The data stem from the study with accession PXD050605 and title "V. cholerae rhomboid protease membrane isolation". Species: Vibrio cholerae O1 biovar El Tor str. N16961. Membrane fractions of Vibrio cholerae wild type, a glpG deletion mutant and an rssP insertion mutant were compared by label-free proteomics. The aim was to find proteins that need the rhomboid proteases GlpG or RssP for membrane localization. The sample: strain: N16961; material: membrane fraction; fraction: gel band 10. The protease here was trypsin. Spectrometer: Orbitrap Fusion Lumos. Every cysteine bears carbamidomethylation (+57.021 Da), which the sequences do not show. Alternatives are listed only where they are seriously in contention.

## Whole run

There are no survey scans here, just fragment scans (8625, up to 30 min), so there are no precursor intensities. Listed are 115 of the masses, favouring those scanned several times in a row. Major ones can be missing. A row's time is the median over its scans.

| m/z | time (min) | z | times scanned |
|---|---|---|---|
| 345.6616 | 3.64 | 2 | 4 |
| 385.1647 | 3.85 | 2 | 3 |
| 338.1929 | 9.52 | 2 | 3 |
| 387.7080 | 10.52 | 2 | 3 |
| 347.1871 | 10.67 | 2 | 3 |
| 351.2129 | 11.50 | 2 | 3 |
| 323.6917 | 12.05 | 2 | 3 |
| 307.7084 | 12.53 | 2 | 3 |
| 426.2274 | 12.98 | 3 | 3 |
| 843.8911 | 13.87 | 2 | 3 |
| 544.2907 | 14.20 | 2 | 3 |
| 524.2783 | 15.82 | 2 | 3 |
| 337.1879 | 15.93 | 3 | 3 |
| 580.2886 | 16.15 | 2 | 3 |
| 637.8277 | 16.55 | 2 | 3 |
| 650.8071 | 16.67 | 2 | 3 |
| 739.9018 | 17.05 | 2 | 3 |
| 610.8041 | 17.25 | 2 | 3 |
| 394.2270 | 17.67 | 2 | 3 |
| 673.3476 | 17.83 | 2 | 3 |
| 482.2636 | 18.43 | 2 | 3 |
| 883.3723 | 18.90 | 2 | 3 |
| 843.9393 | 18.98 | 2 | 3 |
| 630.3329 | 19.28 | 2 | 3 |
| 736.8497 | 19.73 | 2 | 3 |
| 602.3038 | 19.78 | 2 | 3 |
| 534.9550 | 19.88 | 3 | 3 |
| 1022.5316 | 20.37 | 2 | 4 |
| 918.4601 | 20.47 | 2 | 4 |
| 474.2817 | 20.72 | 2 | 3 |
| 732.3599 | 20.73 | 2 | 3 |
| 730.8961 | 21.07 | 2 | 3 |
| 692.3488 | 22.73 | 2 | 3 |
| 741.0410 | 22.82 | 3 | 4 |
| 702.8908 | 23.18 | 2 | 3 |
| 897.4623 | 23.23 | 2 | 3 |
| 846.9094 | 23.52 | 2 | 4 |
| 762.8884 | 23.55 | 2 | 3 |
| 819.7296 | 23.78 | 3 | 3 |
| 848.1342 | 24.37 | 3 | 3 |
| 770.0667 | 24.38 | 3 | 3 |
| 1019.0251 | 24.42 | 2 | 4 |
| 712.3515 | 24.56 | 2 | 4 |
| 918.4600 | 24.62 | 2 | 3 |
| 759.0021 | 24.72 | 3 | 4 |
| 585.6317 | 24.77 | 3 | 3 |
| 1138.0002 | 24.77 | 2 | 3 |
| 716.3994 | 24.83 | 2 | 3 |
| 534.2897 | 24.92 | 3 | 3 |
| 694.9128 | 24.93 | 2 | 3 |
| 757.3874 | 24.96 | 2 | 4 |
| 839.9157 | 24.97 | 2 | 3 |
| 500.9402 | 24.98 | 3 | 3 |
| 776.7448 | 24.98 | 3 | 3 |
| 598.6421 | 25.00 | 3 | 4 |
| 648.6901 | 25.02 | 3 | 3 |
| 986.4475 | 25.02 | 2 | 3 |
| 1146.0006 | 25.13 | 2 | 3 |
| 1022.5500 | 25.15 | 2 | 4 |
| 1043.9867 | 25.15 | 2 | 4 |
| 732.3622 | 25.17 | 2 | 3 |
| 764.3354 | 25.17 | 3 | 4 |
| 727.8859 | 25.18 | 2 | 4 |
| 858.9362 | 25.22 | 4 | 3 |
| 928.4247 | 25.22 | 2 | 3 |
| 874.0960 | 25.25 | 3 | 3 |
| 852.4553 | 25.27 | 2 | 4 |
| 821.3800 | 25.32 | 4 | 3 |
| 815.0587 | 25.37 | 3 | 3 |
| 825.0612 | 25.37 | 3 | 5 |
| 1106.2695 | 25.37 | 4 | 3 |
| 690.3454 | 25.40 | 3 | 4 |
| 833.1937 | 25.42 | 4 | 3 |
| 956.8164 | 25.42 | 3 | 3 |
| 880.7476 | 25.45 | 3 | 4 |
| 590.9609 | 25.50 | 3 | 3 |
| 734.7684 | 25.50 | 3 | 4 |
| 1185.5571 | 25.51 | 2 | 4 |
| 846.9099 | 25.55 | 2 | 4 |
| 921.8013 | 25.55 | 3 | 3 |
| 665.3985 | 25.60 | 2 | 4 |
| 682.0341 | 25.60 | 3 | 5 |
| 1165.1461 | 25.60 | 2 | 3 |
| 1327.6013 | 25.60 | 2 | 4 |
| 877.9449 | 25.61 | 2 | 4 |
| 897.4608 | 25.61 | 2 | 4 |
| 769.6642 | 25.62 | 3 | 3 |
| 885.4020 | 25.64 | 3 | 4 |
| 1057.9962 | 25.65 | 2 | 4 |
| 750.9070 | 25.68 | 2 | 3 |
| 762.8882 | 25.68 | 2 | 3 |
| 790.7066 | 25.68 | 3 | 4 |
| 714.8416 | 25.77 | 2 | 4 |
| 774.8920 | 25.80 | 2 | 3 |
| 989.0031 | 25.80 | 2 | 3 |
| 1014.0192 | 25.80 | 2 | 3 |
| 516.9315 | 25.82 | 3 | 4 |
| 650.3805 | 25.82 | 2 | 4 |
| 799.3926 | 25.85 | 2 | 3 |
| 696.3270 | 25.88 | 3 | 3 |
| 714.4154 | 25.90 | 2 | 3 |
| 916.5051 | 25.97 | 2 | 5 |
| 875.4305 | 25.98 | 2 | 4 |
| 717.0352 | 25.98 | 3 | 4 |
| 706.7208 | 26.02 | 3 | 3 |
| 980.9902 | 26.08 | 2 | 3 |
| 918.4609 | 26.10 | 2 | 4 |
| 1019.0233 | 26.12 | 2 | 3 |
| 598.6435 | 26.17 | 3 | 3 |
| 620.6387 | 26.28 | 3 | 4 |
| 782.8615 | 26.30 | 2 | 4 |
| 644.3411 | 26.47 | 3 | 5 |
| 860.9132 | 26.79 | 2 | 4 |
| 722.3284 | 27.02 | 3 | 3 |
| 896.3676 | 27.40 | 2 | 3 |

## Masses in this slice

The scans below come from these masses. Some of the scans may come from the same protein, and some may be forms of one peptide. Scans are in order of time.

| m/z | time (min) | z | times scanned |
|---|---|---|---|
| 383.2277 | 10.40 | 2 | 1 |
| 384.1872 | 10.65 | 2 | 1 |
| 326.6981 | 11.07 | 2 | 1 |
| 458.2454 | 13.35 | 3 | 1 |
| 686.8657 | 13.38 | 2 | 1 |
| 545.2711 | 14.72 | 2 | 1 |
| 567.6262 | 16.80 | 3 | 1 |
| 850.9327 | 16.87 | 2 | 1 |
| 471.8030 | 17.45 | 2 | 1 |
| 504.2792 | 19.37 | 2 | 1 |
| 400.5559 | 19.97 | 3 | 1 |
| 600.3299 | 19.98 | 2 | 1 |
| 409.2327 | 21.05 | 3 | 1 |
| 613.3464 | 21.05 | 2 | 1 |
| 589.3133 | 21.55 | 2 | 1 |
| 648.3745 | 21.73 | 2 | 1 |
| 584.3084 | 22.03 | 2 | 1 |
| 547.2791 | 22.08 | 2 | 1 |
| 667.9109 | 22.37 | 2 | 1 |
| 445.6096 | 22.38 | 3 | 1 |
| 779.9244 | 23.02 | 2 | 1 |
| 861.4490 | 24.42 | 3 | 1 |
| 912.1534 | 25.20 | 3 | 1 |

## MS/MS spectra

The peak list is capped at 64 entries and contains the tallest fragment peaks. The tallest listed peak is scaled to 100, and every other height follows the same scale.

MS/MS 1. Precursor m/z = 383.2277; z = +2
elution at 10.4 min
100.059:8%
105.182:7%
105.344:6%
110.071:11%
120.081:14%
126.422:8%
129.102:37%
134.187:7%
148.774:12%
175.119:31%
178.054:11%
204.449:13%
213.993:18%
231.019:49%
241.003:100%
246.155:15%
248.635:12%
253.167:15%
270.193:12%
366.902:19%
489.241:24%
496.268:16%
Peak labels: 496.268 (y(4)+) | 129.102 (y(1)-H2O+)
Best hit: VIGVSYK - 55%
Source protein: Small-conductance mechanosensitive channel (VC_0480, Q9KUN5), if the peptide is right

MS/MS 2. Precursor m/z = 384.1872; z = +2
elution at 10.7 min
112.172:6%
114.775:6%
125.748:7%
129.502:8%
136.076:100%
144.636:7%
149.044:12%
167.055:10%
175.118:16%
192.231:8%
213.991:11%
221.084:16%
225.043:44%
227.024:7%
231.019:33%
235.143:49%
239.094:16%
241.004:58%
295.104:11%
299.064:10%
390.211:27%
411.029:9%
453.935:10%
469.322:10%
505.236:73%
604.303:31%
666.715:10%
Peak labels: none made
Best hit: unknown

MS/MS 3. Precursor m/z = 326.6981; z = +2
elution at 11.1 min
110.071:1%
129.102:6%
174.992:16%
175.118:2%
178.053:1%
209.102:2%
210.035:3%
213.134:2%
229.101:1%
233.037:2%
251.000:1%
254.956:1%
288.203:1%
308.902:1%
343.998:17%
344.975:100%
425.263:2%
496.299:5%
Peak labels: none made
Best hit: no peptide assigned

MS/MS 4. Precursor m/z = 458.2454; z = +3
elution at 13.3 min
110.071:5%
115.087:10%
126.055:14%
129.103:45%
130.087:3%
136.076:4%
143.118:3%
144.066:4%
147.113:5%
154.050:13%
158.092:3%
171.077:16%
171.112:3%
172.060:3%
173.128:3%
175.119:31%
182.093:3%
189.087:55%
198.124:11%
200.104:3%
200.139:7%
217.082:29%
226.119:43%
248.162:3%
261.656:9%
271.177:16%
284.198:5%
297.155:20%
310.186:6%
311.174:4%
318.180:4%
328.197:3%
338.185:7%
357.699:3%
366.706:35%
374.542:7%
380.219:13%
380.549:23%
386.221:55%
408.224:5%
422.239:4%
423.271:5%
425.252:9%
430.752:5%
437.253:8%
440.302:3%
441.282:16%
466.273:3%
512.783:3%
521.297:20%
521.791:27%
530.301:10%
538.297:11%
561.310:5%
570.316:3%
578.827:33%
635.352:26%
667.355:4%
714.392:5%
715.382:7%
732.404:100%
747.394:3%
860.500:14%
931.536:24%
Peak labels: 175.119 (y(1)+) | 338.185 (y(2)+) | 437.253 (y(3)+) | 538.297 (y(4)+) | 635.352 (y(5)+) | 318.180 (y(5)++) | 732.404 (y(6)+) | 366.706 (y(6)++) | 860.500 (y(7)+) | 430.752 (y(7)++) | 931.536 (y(8)+) | 466.273 (y(8)++) | 530.301 (y(9)++) | 578.827 (y(10)++) | 386.221 (y(10)+++) | 217.082 (b(2)+) | 158.092 (y(1)-NH3+) | 714.392 (y(6)-H2O+) | 715.382 (y(6)-NH3+) | 357.699 (y(6)-H2O++) | 422.239 (y(7)-NH3++) | 521.297 (y(9)-H2O++) | 521.791 (y(9)-NH3++) | 570.316 (y(10)-NH3++) | 189.087 (a(2)+) | 198.124 (internal PQ-CO) | 200.104 (internal QA) | 200.139 (internal AK) | 226.119 (internal PQ) | 297.155 (internal PQA) | 328.197 (internal QAK) | 425.252 (internal PQAK) | 136.076 (imm(Y))
Best hit: SEPQAKPPTVYR - 99%
Source protein: Ferric uptake regulation protein (zur, A0A1V9M5Z0)

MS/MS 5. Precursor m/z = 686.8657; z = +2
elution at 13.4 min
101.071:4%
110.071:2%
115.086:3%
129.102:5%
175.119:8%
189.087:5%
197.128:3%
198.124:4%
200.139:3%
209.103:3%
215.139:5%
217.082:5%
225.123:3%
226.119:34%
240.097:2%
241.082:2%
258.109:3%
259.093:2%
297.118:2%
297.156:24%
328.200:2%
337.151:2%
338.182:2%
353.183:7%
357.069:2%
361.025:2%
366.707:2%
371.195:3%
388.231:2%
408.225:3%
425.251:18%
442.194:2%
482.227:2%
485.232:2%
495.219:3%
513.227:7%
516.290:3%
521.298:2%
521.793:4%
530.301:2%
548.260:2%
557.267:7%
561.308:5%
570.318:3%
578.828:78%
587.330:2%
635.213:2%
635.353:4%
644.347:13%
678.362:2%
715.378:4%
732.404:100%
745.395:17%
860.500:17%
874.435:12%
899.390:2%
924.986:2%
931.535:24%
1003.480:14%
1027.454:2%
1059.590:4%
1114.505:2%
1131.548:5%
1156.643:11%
Same neutral mass as scan 4, in a different charge state and at about the same time. Shared peaks include scan 4's y(2)+, y(5)+, y(6)+, y(6)++, y(7)+, y(8)+, y(9)++ and y(10)++.
Peak labels: 175.119 (y(1)+) | 338.182 (y(2)+) | 635.353 (y(5)+) | 732.404 (y(6)+) | 366.707 (y(6)++) | 860.500 (y(7)+) | 931.535 (y(8)+) | 1059.590 (y(9)+) | 530.301 (y(9)++) | 1156.643 (y(10)+) | 578.828 (y(10)++) | 217.082 (b(2)+) | 442.194 (b(4)+) | 513.227 (b(5)+) | 715.378 (y(6)-NH3+) | 521.298 (y(9)-H2O++) | 521.793 (y(9)-NH3++) | 570.318 (y(10)-NH3++) | 495.219 (b(5)-H2O+) | 189.087 (a(2)+) | 198.124 (internal PQ-CO) | 200.139 (internal AK) | 226.119 (internal PQ) | 297.156 (internal PQA) | 328.200 (internal QAK) | 425.251 (internal PQAK) | 101.071 (imm(Q))
Best hit: SEPQAKPPTVYR - 99%
Source protein: Ferric uptake regulation protein (zur, A0A1V9M5Z0)
Further peaks fit a co-eluting peptide: ELQEETGAQNVR, 2+, precursor 687.34. Ions: 371.195 (b(3)+) | 388.231 (y(3)+) | 516.290 (y(4)+) | 587.330 (y(5)+) | 644.347 (y(6)+) | 745.395 (y(7)+) | 874.435 (y(8)+) | 1003.480 (y(9)+)

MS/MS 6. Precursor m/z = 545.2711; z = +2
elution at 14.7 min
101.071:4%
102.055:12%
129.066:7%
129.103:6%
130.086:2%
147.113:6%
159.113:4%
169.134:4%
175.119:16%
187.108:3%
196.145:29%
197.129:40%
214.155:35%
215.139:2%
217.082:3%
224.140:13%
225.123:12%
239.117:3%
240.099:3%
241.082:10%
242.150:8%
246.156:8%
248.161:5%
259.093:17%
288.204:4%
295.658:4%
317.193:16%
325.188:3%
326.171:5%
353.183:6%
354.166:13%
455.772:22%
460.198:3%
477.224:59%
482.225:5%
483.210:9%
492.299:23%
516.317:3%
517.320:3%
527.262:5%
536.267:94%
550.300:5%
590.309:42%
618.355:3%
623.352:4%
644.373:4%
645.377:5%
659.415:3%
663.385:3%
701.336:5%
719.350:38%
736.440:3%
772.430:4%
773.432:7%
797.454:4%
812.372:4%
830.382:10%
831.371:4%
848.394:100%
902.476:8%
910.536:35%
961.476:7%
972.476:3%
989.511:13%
Peak labels: 175.119 (y(1)+) | 246.156 (y(2)+) | 317.193 (y(3)+) | 477.224 (y(4)+) | 239.117 (y(4)++) | 590.309 (y(5)+) | 295.658 (y(5)++) | 719.350 (y(6)+) | 848.394 (y(7)+) | 961.476 (y(8)+) | 242.150 (b(2)+) | 460.198 (y(4)-NH3+) | 701.336 (y(6)-H2O+) | 830.382 (y(7)-H2O+) | 831.371 (y(7)-NH3+) | 224.140 (b(2)-H2O+) | 225.123 (b(2)-NH3+) | 353.183 (b(3)-H2O+) | 354.166 (b(3)-NH3+) | 482.225 (b(4)-H2O+) | 483.210 (b(4)-NH3+) | 101.071 (a(1)+) | 214.155 (a(2)+) | 536.267 (parent-H2O++) | 241.082 (internal EE-H2O) | 259.093 (internal EE) | 102.055 (imm(E))
Best hit: QIEEICAAR - 99%
Source protein: Ferric uptake regulation protein (zur, A0A1V9M5Z0)

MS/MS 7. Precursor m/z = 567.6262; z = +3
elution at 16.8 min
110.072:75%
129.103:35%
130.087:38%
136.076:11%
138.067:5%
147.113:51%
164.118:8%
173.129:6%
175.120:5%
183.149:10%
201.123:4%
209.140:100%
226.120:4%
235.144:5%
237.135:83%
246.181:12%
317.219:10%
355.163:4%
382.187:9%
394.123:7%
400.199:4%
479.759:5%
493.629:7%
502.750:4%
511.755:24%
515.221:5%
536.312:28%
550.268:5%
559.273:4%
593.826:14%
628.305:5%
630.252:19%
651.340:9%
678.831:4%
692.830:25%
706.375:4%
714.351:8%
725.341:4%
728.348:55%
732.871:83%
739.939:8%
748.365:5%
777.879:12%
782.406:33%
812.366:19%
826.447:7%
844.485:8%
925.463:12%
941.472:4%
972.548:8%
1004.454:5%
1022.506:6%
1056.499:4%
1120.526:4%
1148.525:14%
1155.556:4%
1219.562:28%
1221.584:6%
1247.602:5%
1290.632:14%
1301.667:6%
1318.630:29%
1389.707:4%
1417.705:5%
Peak labels: 147.113 (y(1)+) | 246.181 (y(2)+) | 317.219 (y(3)+) | 844.485 (y(7)+) | 972.548 (y(8)+) | 536.312 (y(9)++) | 593.826 (y(10)++) | 1301.667 (y(11)+) | 651.340 (y(11)++) | 732.871 (y(12)++) | 782.406 (y(13)++) | 237.135 (b(2)+) | 400.199 (b(3)+) | 515.221 (b(4)+) | 630.252 (b(5)+) | 628.305 (b(10)++) | 692.830 (b(11)++) | 728.348 (b(12)++) | 777.879 (b(13)++) | 129.103 (y(1)-H2O+) | 130.087 (y(1)-NH3+) | 382.187 (b(3)-H2O+) | 209.140 (a(2)+) | 394.123 (internal YDD) | 110.072 (imm(H)) | 136.076 (imm(Y))
Best hit: HVYDDVQLREEAVK - 99%
Source protein: Anaerobic ribonucleoside-triphosphate reductase (VC_A0511, Q9KM77)

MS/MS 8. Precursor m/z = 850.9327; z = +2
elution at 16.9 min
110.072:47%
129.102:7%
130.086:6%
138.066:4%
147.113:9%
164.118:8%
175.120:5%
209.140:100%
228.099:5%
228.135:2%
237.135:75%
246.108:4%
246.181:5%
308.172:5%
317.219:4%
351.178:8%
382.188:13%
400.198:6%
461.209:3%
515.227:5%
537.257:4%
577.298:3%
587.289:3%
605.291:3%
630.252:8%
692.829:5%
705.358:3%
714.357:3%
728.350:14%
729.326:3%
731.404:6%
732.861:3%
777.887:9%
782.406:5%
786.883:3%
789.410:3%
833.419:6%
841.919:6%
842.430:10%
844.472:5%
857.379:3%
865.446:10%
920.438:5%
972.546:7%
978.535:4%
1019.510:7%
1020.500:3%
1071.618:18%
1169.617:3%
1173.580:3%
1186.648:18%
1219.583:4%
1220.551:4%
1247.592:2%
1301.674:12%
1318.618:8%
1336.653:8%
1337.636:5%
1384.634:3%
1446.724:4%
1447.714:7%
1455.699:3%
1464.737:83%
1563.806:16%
Same neutral mass as scan 7, at another charge and at about the same time. Recurring here: that scan's b(12)++, b(13)++, y(1)+, y(2)+, y(3)+, y(8)+, y(11)+ and y(13)++.
Peak labels: 147.113 (y(1)+) | 246.181 (y(2)+) | 317.219 (y(3)+) | 731.404 (y(6)+) | 972.546 (y(8)+) | 1071.618 (y(9)+) | 1186.648 (y(10)+) | 1301.674 (y(11)+) | 1464.737 (y(12)+) | 1563.806 (y(13)+) | 782.406 (y(13)++) | 237.135 (b(2)+) | 400.198 (b(3)+) | 515.227 (b(4)+) | 630.252 (b(5)+) | 729.326 (b(6)+) | 857.379 (b(7)+) | 1384.634 (b(11)+) | 692.829 (b(11)++) | 1455.699 (b(12)+) | 728.350 (b(12)++) | 777.887 (b(13)++) | 129.102 (y(1)-H2O+) | 130.086 (y(1)-NH3+) | 1169.617 (y(10)-NH3+) | 1446.724 (y(12)-H2O+) | 1447.714 (y(12)-NH3+) | 382.188 (b(3)-H2O+) | 209.140 (a(2)+) | 841.919 (parent-H2O++) | 842.430 (parent-NH3++) | 228.135 (internal VQ) | 110.072 (imm(H))
Best hit: HVYDDVQLREEAVK - 99%
Source protein: Anaerobic ribonucleoside-triphosphate reductase (VC_A0511, Q9KM77)

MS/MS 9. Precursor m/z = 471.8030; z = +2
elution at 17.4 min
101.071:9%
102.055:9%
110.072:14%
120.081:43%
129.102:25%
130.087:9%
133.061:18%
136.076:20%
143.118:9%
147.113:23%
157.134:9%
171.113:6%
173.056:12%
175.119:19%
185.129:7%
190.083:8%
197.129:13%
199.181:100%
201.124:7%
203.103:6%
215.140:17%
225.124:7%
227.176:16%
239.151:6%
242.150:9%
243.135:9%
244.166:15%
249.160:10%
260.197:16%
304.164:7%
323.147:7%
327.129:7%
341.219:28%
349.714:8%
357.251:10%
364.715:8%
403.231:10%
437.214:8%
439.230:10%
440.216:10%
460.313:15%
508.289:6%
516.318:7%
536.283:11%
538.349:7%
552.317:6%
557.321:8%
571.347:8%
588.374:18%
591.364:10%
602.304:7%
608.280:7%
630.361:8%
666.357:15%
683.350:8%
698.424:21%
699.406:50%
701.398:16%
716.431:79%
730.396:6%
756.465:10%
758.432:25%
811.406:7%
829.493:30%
Peak labels: 147.113 (y(1)+) | 260.197 (y(2)+) | 460.313 (y(4)+) | 588.374 (y(5)+) | 716.431 (y(6)+) | 227.176 (b(2)+) | 129.102 (y(1)-H2O+) | 130.087 (y(1)-NH3+) | 571.347 (y(5)-NH3+) | 698.424 (y(6)-H2O+) | 699.406 (y(6)-NH3+) | 349.714 (y(6)-H2O++) | 552.317 (b(5)-H2O+) | 199.181 (a(2)+) | 101.071 (imm(Q))
Best hit: LIQQSILK - 99%
Source protein: Anaerobic ribonucleoside-triphosphate reductase (VC_A0511, Q9KM77)

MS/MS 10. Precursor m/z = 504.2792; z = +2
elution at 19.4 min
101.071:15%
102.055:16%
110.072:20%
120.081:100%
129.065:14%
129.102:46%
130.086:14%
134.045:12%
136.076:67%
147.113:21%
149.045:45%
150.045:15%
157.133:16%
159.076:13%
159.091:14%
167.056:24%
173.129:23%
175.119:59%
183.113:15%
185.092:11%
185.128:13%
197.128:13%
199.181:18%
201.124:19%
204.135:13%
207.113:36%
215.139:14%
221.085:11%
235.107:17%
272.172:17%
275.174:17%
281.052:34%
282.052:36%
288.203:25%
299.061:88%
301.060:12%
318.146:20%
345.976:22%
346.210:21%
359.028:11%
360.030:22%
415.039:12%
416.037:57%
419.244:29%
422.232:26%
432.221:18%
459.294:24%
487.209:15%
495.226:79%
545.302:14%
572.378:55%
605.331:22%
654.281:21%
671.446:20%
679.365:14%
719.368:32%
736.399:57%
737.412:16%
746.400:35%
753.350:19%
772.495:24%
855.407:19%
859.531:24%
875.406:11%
Peak labels: 147.113 (y(1)+) | 679.365 (y(7)+) | 736.399 (y(8)+) | 159.076 (b(2)+) | 129.102 (y(1)-H2O+) | 130.086 (y(1)-NH3+) | 719.368 (y(8)-NH3+) | 120.081 (imm(F))
Best hit: SAIGAFGGSLK - 65%
Source protein: Acetyl-CoA acetyltransferase (VC_A0690, Q9KLQ2), if the peptide is right

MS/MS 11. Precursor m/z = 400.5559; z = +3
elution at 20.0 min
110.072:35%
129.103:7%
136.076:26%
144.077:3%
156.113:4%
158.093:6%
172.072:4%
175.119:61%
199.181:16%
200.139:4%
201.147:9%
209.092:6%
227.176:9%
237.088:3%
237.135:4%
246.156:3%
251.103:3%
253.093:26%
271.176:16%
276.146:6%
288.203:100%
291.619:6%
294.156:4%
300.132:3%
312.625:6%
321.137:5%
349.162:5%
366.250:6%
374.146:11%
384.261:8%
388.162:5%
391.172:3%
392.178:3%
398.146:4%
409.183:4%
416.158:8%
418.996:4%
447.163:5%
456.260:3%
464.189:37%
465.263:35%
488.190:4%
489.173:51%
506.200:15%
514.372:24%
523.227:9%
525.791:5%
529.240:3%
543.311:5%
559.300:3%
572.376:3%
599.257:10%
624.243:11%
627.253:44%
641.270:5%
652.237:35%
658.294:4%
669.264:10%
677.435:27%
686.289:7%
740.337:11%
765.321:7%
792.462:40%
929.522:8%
Peak labels: 175.119 (y(1)+) | 288.203 (y(2)+) | 201.147 (y(3)++) | 514.372 (y(4)+) | 677.435 (y(5)+) | 792.462 (y(6)+) | 929.522 (y(7)+) | 465.263 (y(7)++) | 543.311 (y(9)++) | 172.072 (b(2)+) | 523.227 (b(5)+) | 686.289 (b(6)+) | 158.093 (y(1)-NH3+) | 271.176 (y(2)-NH3+) | 384.261 (y(3)-NH3+) | 456.260 (y(7)-H2O++) | 391.172 (b(4)-NH3+) | 506.200 (b(5)-NH3+) | 669.264 (b(6)-NH3+) | 144.077 (a(2)+) | 658.294 (a(6)+) | 199.181 (internal LL-CO) | 227.176 (internal LL) | 237.135 (internal VH) | 253.093 (internal HD) | 294.156 (internal GVH) | 409.183 (internal GVHD) | 416.158 (internal HDY) | 529.240 (internal HDYL) | 110.072 (imm(H)) | 136.076 (imm(Y))
Best hit: NGVHDYLLIR - 99%
Source protein: Succinate dehydrogenase hydrophobic membrane anchor subunit (VC_2090, Q9KQB0)

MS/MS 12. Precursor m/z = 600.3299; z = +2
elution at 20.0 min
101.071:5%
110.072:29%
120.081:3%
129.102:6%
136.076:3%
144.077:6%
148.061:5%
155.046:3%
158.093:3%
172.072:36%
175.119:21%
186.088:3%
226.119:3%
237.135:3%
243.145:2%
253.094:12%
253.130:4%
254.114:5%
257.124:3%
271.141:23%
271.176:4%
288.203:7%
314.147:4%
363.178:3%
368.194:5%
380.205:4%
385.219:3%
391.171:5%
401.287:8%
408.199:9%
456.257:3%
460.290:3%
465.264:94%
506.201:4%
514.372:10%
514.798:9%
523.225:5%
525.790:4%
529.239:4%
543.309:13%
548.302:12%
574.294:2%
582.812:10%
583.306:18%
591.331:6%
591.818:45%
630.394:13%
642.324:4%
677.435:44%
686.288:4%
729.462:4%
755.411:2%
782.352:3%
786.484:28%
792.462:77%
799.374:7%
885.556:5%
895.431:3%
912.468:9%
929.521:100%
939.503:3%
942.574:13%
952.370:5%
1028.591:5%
The same neutral mass as scan 11, at another charge and at about the same time. Recurring here: scan 11's y(1)+, y(2)+, y(4)+, y(5)+, y(6)+, y(7)+, y(7)++ and y(9)++.
Peak labels: 175.119 (y(1)+) | 288.203 (y(2)+) | 401.287 (y(3)+) | 514.372 (y(4)+) | 677.435 (y(5)+) | 792.462 (y(6)+) | 929.521 (y(7)+) | 465.264 (y(7)++) | 1028.591 (y(8)+) | 514.798 (y(8)++) | 543.309 (y(9)++) | 172.072 (b(2)+) | 271.141 (b(3)+) | 408.199 (b(4)+) | 523.225 (b(5)+) | 686.288 (b(6)+) | 799.374 (b(7)+) | 158.093 (y(1)-NH3+) | 271.176 (y(2)-NH3+) | 456.257 (y(7)-H2O++) | 155.046 (b(2)-NH3+) | 253.130 (b(3)-H2O+) | 254.114 (b(3)-NH3+) | 391.171 (b(4)-NH3+) | 506.201 (b(5)-NH3+) | 782.352 (b(7)-NH3+) | 895.431 (b(8)-NH3+) | 144.077 (a(2)+) | 243.145 (a(3)+) | 380.205 (a(4)+) | 591.331 (parent-H2O++) | 591.818 (parent-NH3++) | 237.135 (internal VH) | 253.094 (internal HD) | 529.239 (internal HDYL) | 110.072 (imm(H)) | 136.076 (imm(Y))
Best hit: NGVHDYLLIR - 99%
Source protein: Succinate dehydrogenase hydrophobic membrane anchor subunit (VC_2090, Q9KQB0)

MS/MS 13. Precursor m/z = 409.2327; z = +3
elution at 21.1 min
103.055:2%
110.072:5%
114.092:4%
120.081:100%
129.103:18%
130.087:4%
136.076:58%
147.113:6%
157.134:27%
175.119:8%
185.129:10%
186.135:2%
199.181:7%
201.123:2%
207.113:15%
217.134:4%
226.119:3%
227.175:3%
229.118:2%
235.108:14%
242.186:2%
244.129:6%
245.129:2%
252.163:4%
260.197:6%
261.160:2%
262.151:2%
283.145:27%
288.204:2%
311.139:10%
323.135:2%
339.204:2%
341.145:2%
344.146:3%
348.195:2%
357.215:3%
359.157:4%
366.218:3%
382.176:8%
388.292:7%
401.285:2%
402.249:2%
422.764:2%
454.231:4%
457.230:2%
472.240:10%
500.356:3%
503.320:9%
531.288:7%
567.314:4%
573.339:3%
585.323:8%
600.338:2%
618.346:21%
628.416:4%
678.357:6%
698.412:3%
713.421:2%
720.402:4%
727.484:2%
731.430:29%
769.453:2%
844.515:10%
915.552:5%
Peak labels: 147.113 (y(1)+) | 260.197 (y(2)+) | 388.292 (y(3)+) | 503.320 (y(4)+) | 252.163 (y(4)++) | 618.346 (y(5)+) | 731.430 (y(6)+) | 366.218 (y(6)++) | 844.515 (y(7)+) | 422.764 (y(7)++) | 915.552 (y(8)+) | 311.139 (b(2)+) | 382.176 (b(3)+) | 129.103 (y(1)-H2O+) | 130.087 (y(1)-NH3+) | 242.186 (y(2)-H2O+) | 186.135 (y(3)-NH3++) | 600.338 (y(5)-H2O+) | 713.421 (y(6)-H2O+) | 357.215 (y(6)-H2O++) | 531.288 (b(9)-H2O++) | 283.145 (a(2)+) | 157.134 (internal AL-CO) | 185.129 (internal AL) | 199.181 (internal LL-CO) | 201.123 (internal LD-CO) | 207.113 (internal YA-CO) | 227.175 (internal LL) | 229.118 (internal LD) | 235.108 (internal YA) | 244.129 (internal DK) | 344.146 (internal LDD) | 359.157 (internal DDK) | 457.230 (internal LLDD) | 472.240 (internal LDDK) | 120.081 (imm(F)) | 136.076 (imm(Y))
Best hit: FYALLDDKLK - 99%
Source protein: Anaerobic ribonucleoside-triphosphate reductase (VC_A0511, Q9KM77)
Further peaks fit a co-eluting peptide: FFDHINHVQVILR, 4+, precursor 410.23. Ions: 175.119 (y(1)+) | 288.204 (y(2)+) | 401.285 (y(3)+) | 500.356 (y(4)+) | 628.416 (y(5)+) | 727.484 (y(6)+)

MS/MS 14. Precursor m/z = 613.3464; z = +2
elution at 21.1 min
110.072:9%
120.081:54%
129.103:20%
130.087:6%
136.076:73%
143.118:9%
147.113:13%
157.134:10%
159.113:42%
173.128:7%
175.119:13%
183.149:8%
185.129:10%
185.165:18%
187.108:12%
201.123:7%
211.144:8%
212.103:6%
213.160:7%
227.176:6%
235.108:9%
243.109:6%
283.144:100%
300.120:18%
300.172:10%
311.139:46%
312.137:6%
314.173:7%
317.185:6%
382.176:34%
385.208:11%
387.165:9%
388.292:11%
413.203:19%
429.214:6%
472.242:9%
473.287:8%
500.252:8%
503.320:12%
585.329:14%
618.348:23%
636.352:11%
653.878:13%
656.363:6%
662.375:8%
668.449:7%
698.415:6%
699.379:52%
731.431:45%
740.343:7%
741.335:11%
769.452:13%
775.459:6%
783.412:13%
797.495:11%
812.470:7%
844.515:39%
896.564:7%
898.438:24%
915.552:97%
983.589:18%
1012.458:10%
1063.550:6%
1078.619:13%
The same neutral mass as scan 13, in a different charge state and at about the same time. Shared peaks include scan 13's b(3)+, y(1)+, y(3)+, y(4)+, y(5)+, y(6)+, y(7)+ and y(8)+.
Peak labels: 147.113 (y(1)+) | 388.292 (y(3)+) | 503.320 (y(4)+) | 618.348 (y(5)+) | 731.431 (y(6)+) | 844.515 (y(7)+) | 915.552 (y(8)+) | 1078.619 (y(9)+) | 311.139 (b(2)+) | 382.176 (b(3)+) | 129.103 (y(1)-H2O+) | 130.087 (y(1)-NH3+) | 283.144 (a(2)+) | 157.134 (internal AL-CO) | 185.129 (internal AL) | 227.176 (internal LL) | 235.108 (internal YA) | 472.242 (internal LDDK) | 120.081 (imm(F)) | 136.076 (imm(Y))
Best hit: FYALLDDKLK - 99%
Source protein: Anaerobic ribonucleoside-triphosphate reductase (VC_A0511, Q9KM77)

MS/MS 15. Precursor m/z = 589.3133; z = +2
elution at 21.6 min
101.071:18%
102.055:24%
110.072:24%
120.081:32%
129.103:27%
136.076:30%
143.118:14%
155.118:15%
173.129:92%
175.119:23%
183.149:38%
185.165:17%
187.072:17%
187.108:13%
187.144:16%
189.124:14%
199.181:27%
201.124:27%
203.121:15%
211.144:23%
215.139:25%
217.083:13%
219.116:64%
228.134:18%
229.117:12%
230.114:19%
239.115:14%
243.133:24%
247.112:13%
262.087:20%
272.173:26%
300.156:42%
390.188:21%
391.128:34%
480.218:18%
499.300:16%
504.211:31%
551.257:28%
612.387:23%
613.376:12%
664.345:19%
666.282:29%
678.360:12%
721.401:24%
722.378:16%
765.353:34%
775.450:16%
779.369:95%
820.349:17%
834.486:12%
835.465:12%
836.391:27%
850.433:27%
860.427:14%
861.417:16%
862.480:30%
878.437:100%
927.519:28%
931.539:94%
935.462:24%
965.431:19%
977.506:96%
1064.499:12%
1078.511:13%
Peak labels: 175.119 (y(1)+) | 272.173 (y(2)+) | 499.300 (y(4)+) | 612.387 (y(5)+) | 775.450 (y(6)+) | 862.480 (y(7)+) | 977.506 (y(8)+) | 201.124 (b(2)+) | 173.129 (a(2)+) | 136.076 (imm(Y))
Best hit: SIDSYLNIPR - 99%
Source protein: Biotin carboxylase (VC_0295, Q9KV62)

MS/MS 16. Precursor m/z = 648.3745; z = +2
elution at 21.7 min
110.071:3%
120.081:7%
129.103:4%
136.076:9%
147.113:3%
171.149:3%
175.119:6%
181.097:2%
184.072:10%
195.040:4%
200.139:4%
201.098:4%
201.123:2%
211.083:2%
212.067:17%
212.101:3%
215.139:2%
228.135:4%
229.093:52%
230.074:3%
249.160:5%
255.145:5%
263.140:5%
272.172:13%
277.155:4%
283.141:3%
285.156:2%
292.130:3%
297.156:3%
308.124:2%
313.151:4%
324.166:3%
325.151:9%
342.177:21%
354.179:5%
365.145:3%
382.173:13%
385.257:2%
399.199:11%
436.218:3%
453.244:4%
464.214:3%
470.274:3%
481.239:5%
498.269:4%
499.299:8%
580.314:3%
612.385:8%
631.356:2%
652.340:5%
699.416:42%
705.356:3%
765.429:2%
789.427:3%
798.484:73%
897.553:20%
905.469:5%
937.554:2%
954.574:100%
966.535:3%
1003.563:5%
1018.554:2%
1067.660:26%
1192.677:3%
Peak labels: 175.119 (y(1)+) | 272.172 (y(2)+) | 385.257 (y(3)+) | 499.299 (y(4)+) | 612.385 (y(5)+) | 699.416 (y(6)+) | 798.484 (y(7)+) | 897.553 (y(8)+) | 954.574 (y(9)+) | 1067.660 (y(10)+) | 229.093 (b(2)+) | 342.177 (b(3)+) | 399.199 (b(4)+) | 498.269 (b(5)+) | 255.145 (y(2)-NH3+) | 937.554 (y(9)-NH3+) | 211.083 (b(2)-H2O+) | 212.067 (b(2)-NH3+) | 324.166 (b(3)-H2O+) | 325.151 (b(3)-NH3+) | 382.173 (b(4)-NH3+) | 481.239 (b(5)-NH3+) | 580.314 (b(6)-NH3+) | 201.098 (a(2)+) | 470.274 (a(5)+) | 200.139 (internal NL-CO) | 201.123 (internal SL) | 228.135 (internal NL) | 285.156 (internal NLG)
Best hit: NNLGVVSLNLPR - 99%
Source protein: Anaerobic ribonucleoside-triphosphate reductase (VC_A0511, Q9KM77)

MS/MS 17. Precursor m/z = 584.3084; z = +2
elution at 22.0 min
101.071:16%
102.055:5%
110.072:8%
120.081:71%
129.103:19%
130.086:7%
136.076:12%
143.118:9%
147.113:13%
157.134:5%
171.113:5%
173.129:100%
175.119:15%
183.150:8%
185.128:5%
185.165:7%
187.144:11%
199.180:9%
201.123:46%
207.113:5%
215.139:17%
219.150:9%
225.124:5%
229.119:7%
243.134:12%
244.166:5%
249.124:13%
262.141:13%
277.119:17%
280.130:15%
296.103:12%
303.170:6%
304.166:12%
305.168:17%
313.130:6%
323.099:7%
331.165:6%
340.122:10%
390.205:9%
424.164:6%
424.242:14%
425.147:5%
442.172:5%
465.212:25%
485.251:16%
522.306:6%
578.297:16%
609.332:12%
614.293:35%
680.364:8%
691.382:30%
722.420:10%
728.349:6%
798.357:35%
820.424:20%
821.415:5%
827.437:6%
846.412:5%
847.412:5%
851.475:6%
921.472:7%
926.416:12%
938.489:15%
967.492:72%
Peak labels: 147.113 (y(1)+) | 465.212 (y(4)+) | 578.297 (y(5)+) | 691.382 (y(6)+) | 820.424 (y(7)+) | 967.492 (y(8)+) | 201.123 (b(2)+) | 129.103 (y(1)-H2O+) | 130.086 (y(1)-NH3+) | 173.129 (a(2)+) | 215.139 (internal EL-CO) | 225.124 (internal EL-H2O) | 243.134 (internal EL) | 249.124 (internal FE-CO) | 277.119 (internal FE) | 390.205 (internal FEL) | 102.055 (imm(E)) | 120.081 (imm(F))
Best hit: TVFELICASK - 99%
Source protein: Ferric uptake regulation protein (zur, A0A1V9M5Z0)
Further peaks fit a co-eluting peptide: DLSELSLYAR, 2+, precursor 583.81. Ions: 175.119 (y(1)+) | 229.119 (b(2)+) | 522.306 (y(4)+) | 609.332 (y(5)+) | 722.420 (y(6)+) | 938.489 (y(8)+)

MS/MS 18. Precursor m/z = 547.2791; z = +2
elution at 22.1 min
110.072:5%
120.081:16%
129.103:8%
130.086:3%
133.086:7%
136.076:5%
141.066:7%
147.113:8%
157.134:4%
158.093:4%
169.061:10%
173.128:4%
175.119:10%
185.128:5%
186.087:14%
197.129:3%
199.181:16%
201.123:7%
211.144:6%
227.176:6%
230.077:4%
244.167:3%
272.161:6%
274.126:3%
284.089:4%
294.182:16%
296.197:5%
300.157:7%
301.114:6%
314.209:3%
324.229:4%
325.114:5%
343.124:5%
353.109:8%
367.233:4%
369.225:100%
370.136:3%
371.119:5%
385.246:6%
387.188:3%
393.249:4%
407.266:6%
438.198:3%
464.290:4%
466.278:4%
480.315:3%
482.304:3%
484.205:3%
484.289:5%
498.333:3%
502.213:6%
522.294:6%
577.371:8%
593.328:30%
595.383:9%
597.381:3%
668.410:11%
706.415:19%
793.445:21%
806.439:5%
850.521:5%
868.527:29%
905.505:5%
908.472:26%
Peak labels: 147.113 (y(1)+) | 294.182 (y(2)+) | 407.266 (y(3)+) | 522.294 (y(4)+) | 593.328 (y(5)+) | 706.415 (y(6)+) | 793.445 (y(7)+) | 908.472 (y(8)+) | 186.087 (b(2)+) | 301.114 (b(3)+) | 129.103 (y(1)-H2O+) | 130.086 (y(1)-NH3+) | 169.061 (b(2)-NH3+) | 284.089 (b(3)-NH3+) | 370.136 (b(4)-H2O+) | 371.119 (b(4)-NH3+) | 484.205 (b(5)-NH3+) | 158.093 (a(2)+) | 272.161 (internal SIA) | 300.157 (internal IAD) | 387.188 (internal DSIA) | 120.081 (imm(F))
Best hit: ANDSIADIFK - 99%
Source protein: Anaerobic ribonucleoside-triphosphate reductase (VC_A0511, Q9KM77)

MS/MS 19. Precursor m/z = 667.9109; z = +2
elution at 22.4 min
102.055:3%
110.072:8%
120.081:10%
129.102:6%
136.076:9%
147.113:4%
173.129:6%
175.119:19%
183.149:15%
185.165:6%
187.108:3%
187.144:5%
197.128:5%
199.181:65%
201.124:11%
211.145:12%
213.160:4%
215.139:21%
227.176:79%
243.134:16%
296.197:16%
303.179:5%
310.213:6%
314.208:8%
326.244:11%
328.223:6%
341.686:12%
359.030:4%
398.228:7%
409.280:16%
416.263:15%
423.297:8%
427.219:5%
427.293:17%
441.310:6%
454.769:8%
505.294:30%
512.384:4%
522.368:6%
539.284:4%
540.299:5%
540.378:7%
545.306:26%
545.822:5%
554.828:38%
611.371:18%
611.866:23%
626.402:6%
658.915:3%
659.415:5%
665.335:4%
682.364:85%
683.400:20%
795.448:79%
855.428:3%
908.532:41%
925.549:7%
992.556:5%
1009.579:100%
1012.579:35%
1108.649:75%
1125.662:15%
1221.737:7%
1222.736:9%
Peak labels: 175.119 (y(1)+) | 303.179 (y(2)+) | 416.263 (y(3)+) | 545.306 (y(4)+) | 682.364 (y(5)+) | 341.686 (y(5)++) | 795.448 (y(6)+) | 398.228 (y(6)++) | 908.532 (y(7)+) | 454.769 (y(7)++) | 1009.579 (y(8)+) | 505.294 (y(8)++) | 1108.649 (y(9)+) | 554.828 (y(9)++) | 1221.737 (y(10)+) | 611.371 (y(10)++) | 227.176 (b(2)+) | 326.244 (b(3)+) | 427.293 (b(4)+) | 540.378 (b(5)+) | 665.335 (y(5)-NH3+) | 992.556 (y(8)-NH3+) | 545.822 (y(9)-H2O++) | 409.280 (b(4)-H2O+) | 522.368 (b(5)-H2O+) | 199.181 (a(2)+) | 512.384 (a(5)+) | 173.129 (internal VT-CO) | 185.165 (internal LV-CO) | 187.144 (internal TL-CO) | 197.128 (internal TL-H2O) | 201.124 (internal VT) | 213.160 (internal LV) | 215.139 (internal TL) | 243.134 (internal EL) | 296.197 (internal LVT-H2O) | 310.213 (internal TLL-H2O) | 314.208 (internal LVT) | 328.223 (internal TLL) | 102.055 (imm(E)) | 110.072 (imm(H)) | 1222.736 (y(10)+ iso1)
Best hit: ILVTLLHELQR - 50% / ILVTLIHELQR - 50%
I/L variants: identical fragment masses.
Source protein: Acetyl-CoA acetyltransferase (VC_A0690, Q9KLQ2)

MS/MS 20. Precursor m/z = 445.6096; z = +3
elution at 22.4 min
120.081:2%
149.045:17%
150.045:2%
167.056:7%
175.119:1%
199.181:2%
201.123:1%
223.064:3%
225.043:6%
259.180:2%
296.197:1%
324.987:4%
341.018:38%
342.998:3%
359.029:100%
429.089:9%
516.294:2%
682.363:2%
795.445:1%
Peak labels: 175.119 (y(1)+) | 682.363 (y(5)+) | 795.445 (y(6)+) | 199.181 (a(2)+)
Best hit: ILVTLLHELQR - 45% / ILVTLIHELQR - 45%
I/L variants: identical fragment masses.
Source protein: Acetyl-CoA acetyltransferase (VC_A0690, Q9KLQ2)

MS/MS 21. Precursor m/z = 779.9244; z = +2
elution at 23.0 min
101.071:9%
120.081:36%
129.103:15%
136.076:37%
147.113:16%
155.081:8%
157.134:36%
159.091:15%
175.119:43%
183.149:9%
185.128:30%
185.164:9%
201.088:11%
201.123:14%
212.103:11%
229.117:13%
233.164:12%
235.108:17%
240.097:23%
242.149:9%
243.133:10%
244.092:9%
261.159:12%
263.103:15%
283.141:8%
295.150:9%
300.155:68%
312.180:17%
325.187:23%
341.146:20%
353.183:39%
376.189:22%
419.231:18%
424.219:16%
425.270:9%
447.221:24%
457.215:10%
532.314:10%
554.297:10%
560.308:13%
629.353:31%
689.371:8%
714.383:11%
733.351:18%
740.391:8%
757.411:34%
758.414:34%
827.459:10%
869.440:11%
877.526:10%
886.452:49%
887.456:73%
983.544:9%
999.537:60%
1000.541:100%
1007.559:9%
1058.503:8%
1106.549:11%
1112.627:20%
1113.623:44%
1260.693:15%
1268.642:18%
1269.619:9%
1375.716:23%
Peak labels: 175.119 (y(1)+) | 312.180 (y(2)+) | 629.353 (y(5)+) | 757.411 (y(6)+) | 886.452 (y(7)+) | 999.537 (y(8)+) | 1112.627 (y(9)+) | 185.128 (b(2)+) | 300.155 (b(3)+) | 447.221 (b(4)+) | 560.308 (b(5)+) | 295.150 (y(2)-NH3+) | 740.391 (y(6)-NH3+) | 157.134 (a(2)+) | 419.231 (a(4)+) | 532.314 (a(5)+) | 376.189 (internal LDF) | 101.071 (imm(Q)) | 120.081 (imm(F))
Best hit: ALDFLLEQGFIHR - 99%
Source protein: Ferric uptake regulation protein (zur, A0A1V9M5Z0)

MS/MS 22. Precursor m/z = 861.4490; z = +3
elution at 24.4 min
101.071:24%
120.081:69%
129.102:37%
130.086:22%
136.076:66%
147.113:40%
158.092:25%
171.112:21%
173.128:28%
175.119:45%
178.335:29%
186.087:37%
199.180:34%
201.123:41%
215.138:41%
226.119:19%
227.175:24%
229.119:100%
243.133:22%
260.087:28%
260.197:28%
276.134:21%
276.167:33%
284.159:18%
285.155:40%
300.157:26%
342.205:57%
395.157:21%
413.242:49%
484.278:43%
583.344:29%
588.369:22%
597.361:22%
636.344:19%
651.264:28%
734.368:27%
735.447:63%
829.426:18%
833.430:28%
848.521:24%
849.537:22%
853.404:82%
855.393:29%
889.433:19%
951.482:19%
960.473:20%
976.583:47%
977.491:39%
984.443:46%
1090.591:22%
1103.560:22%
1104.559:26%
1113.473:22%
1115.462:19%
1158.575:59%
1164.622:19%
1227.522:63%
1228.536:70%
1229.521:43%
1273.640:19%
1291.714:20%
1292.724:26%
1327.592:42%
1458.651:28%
Peak labels: 147.113 (y(1)+) | 260.197 (y(2)+) | 588.369 (y(5)+) | 735.447 (y(6)+) | 848.521 (y(7)+) | 976.583 (y(8)+) | 1291.714 (y(11)+) | 260.087 (b(3)+) | 651.264 (b(6)+) | 129.102 (y(1)-H2O+) | 130.086 (y(1)-NH3+) | 300.157 (internal EIG) | 101.071 (imm(Q)) | 120.081 (imm(F)) | 136.076 (imm(Y)) | 1292.724 (y(11)+ iso1)
Best hit: SGDYVEIGGVAGSVDSIQIFQTVLK - 90%
Source protein: Small-conductance mechanosensitive channel (VC_0480, Q9KUN5)
Further peaks fit a co-eluting peptide: NAVDAM[+15.9949]GNVVTETNAAK, 2+, precursor 860.91. Ions: 186.087 (b(2)+) | 285.155 (b(3)+) | 734.368 (y(7)+) | 833.430 (y(8)+) | 1103.560 (y(11)+)

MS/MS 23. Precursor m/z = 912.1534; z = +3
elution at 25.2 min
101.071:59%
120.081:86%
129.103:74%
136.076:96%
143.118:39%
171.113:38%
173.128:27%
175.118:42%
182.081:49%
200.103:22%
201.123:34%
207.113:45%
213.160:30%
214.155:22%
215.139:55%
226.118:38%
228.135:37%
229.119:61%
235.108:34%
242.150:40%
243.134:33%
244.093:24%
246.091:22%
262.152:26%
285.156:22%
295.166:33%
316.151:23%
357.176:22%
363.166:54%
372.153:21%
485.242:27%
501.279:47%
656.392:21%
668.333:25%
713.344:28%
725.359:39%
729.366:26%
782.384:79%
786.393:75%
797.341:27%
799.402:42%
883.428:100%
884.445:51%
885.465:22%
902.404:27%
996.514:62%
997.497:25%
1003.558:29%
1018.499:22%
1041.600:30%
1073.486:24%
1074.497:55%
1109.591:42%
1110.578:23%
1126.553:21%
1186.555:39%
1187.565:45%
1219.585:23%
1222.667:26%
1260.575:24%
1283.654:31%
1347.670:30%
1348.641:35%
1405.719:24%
Peak labels: 175.118 (y(1)+) | 262.152 (y(2)+) | 668.333 (y(6)+) | 725.359 (y(7)+) | 782.384 (y(8)+) | 883.428 (y(9)+) | 996.514 (y(10)+) | 1109.591 (y(11)+) | 1222.667 (y(12)+) | 171.113 (b(2)+) | 143.118 (a(2)+) | 363.166 (internal GTGF) | 101.071 (imm(Q)) | 120.081 (imm(F))
Best hit: AVVSQWIADETIQAILITGGTGFTSR - 90%
Source protein: Molybdenum cofactor biosynthesis protein B (VC_1025, Q9KT80)

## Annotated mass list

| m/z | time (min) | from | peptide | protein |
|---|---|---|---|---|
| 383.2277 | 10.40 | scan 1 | VIGVSYK (uncertain) | Small-conductance mechanosensitive channel (Q9KUN5), if the peptide is right |
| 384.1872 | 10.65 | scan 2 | unlabelled | - |
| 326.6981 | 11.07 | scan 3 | unlabelled | - |
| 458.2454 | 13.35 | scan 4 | SEPQAKPPTVYR | zur |
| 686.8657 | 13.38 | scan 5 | SEPQAKPPTVYR | zur |
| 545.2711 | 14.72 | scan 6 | QIEEICAAR | zur |
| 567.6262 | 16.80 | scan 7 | HVYDDVQLREEAVK | Anaerobic ribonucleoside-triphosphate reductase (Q9KM77) |
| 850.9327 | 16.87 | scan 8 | HVYDDVQLREEAVK | Anaerobic ribonucleoside-triphosphate reductase (Q9KM77) |
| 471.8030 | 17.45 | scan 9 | LIQQSILK | Anaerobic ribonucleoside-triphosphate reductase (Q9KM77) |
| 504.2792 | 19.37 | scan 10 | SAIGAFGGSLK (uncertain) | Acetyl-CoA acetyltransferase (Q9KLQ2), if the peptide is right |
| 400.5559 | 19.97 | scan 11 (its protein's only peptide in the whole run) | NGVHDYLLIR | Succinate dehydrogenase hydrophobic membrane anchor subunit (Q9KQB0) (rests on one peptide) |
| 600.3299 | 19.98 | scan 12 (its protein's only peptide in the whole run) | NGVHDYLLIR | Succinate dehydrogenase hydrophobic membrane anchor subunit (Q9KQB0) (rests on one peptide) |
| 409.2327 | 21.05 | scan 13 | FYALLDDKLK | Anaerobic ribonucleoside-triphosphate reductase (Q9KM77) |
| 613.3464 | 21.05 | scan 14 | FYALLDDKLK | Anaerobic ribonucleoside-triphosphate reductase (Q9KM77) |
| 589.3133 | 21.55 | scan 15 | SIDSYLNIPR | Biotin carboxylase (Q9KV62) |
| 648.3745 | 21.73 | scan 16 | NNLGVVSLNLPR | Anaerobic ribonucleoside-triphosphate reductase (Q9KM77) |
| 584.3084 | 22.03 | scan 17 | TVFELICASK | zur |
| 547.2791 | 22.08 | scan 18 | ANDSIADIFK | Anaerobic ribonucleoside-triphosphate reductase (Q9KM77) |
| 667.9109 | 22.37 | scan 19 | ILVTLLHELQR (I or L uncertain) | Acetyl-CoA acetyltransferase (Q9KLQ2) |
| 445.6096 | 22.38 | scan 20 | ILVTLLHELQR (I or L uncertain) | Acetyl-CoA acetyltransferase (Q9KLQ2) |
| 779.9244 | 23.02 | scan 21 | ALDFLLEQGFIHR | zur |
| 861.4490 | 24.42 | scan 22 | SGDYVEIGGVAGSVDSIQIFQTVLK | Small-conductance mechanosensitive channel (Q9KUN5) |
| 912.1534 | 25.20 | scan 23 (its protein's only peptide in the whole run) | AVVSQWIADETIQAILITGGTGFTSR | Molybdenum cofactor biosynthesis protein B (Q9KT80) (rests on one peptide) |

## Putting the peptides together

- Scans 4, 5, 6, 17 and 21: 4 peptides of Ferric uptake regulation protein (zur, A0A1V9M5Z0). These scans cover residues 13-21, 31-40 and 55-79 of its 155 residues.
- Scans 7, 8, 9, 13, 14, 16 and 18: 5 peptides of Anaerobic ribonucleoside-triphosphate reductase (VC_A0511, Q9KM77). These scans cover residues 305-312, 403-414, 426-435, 471-480 and 506-519 of its 706 residues.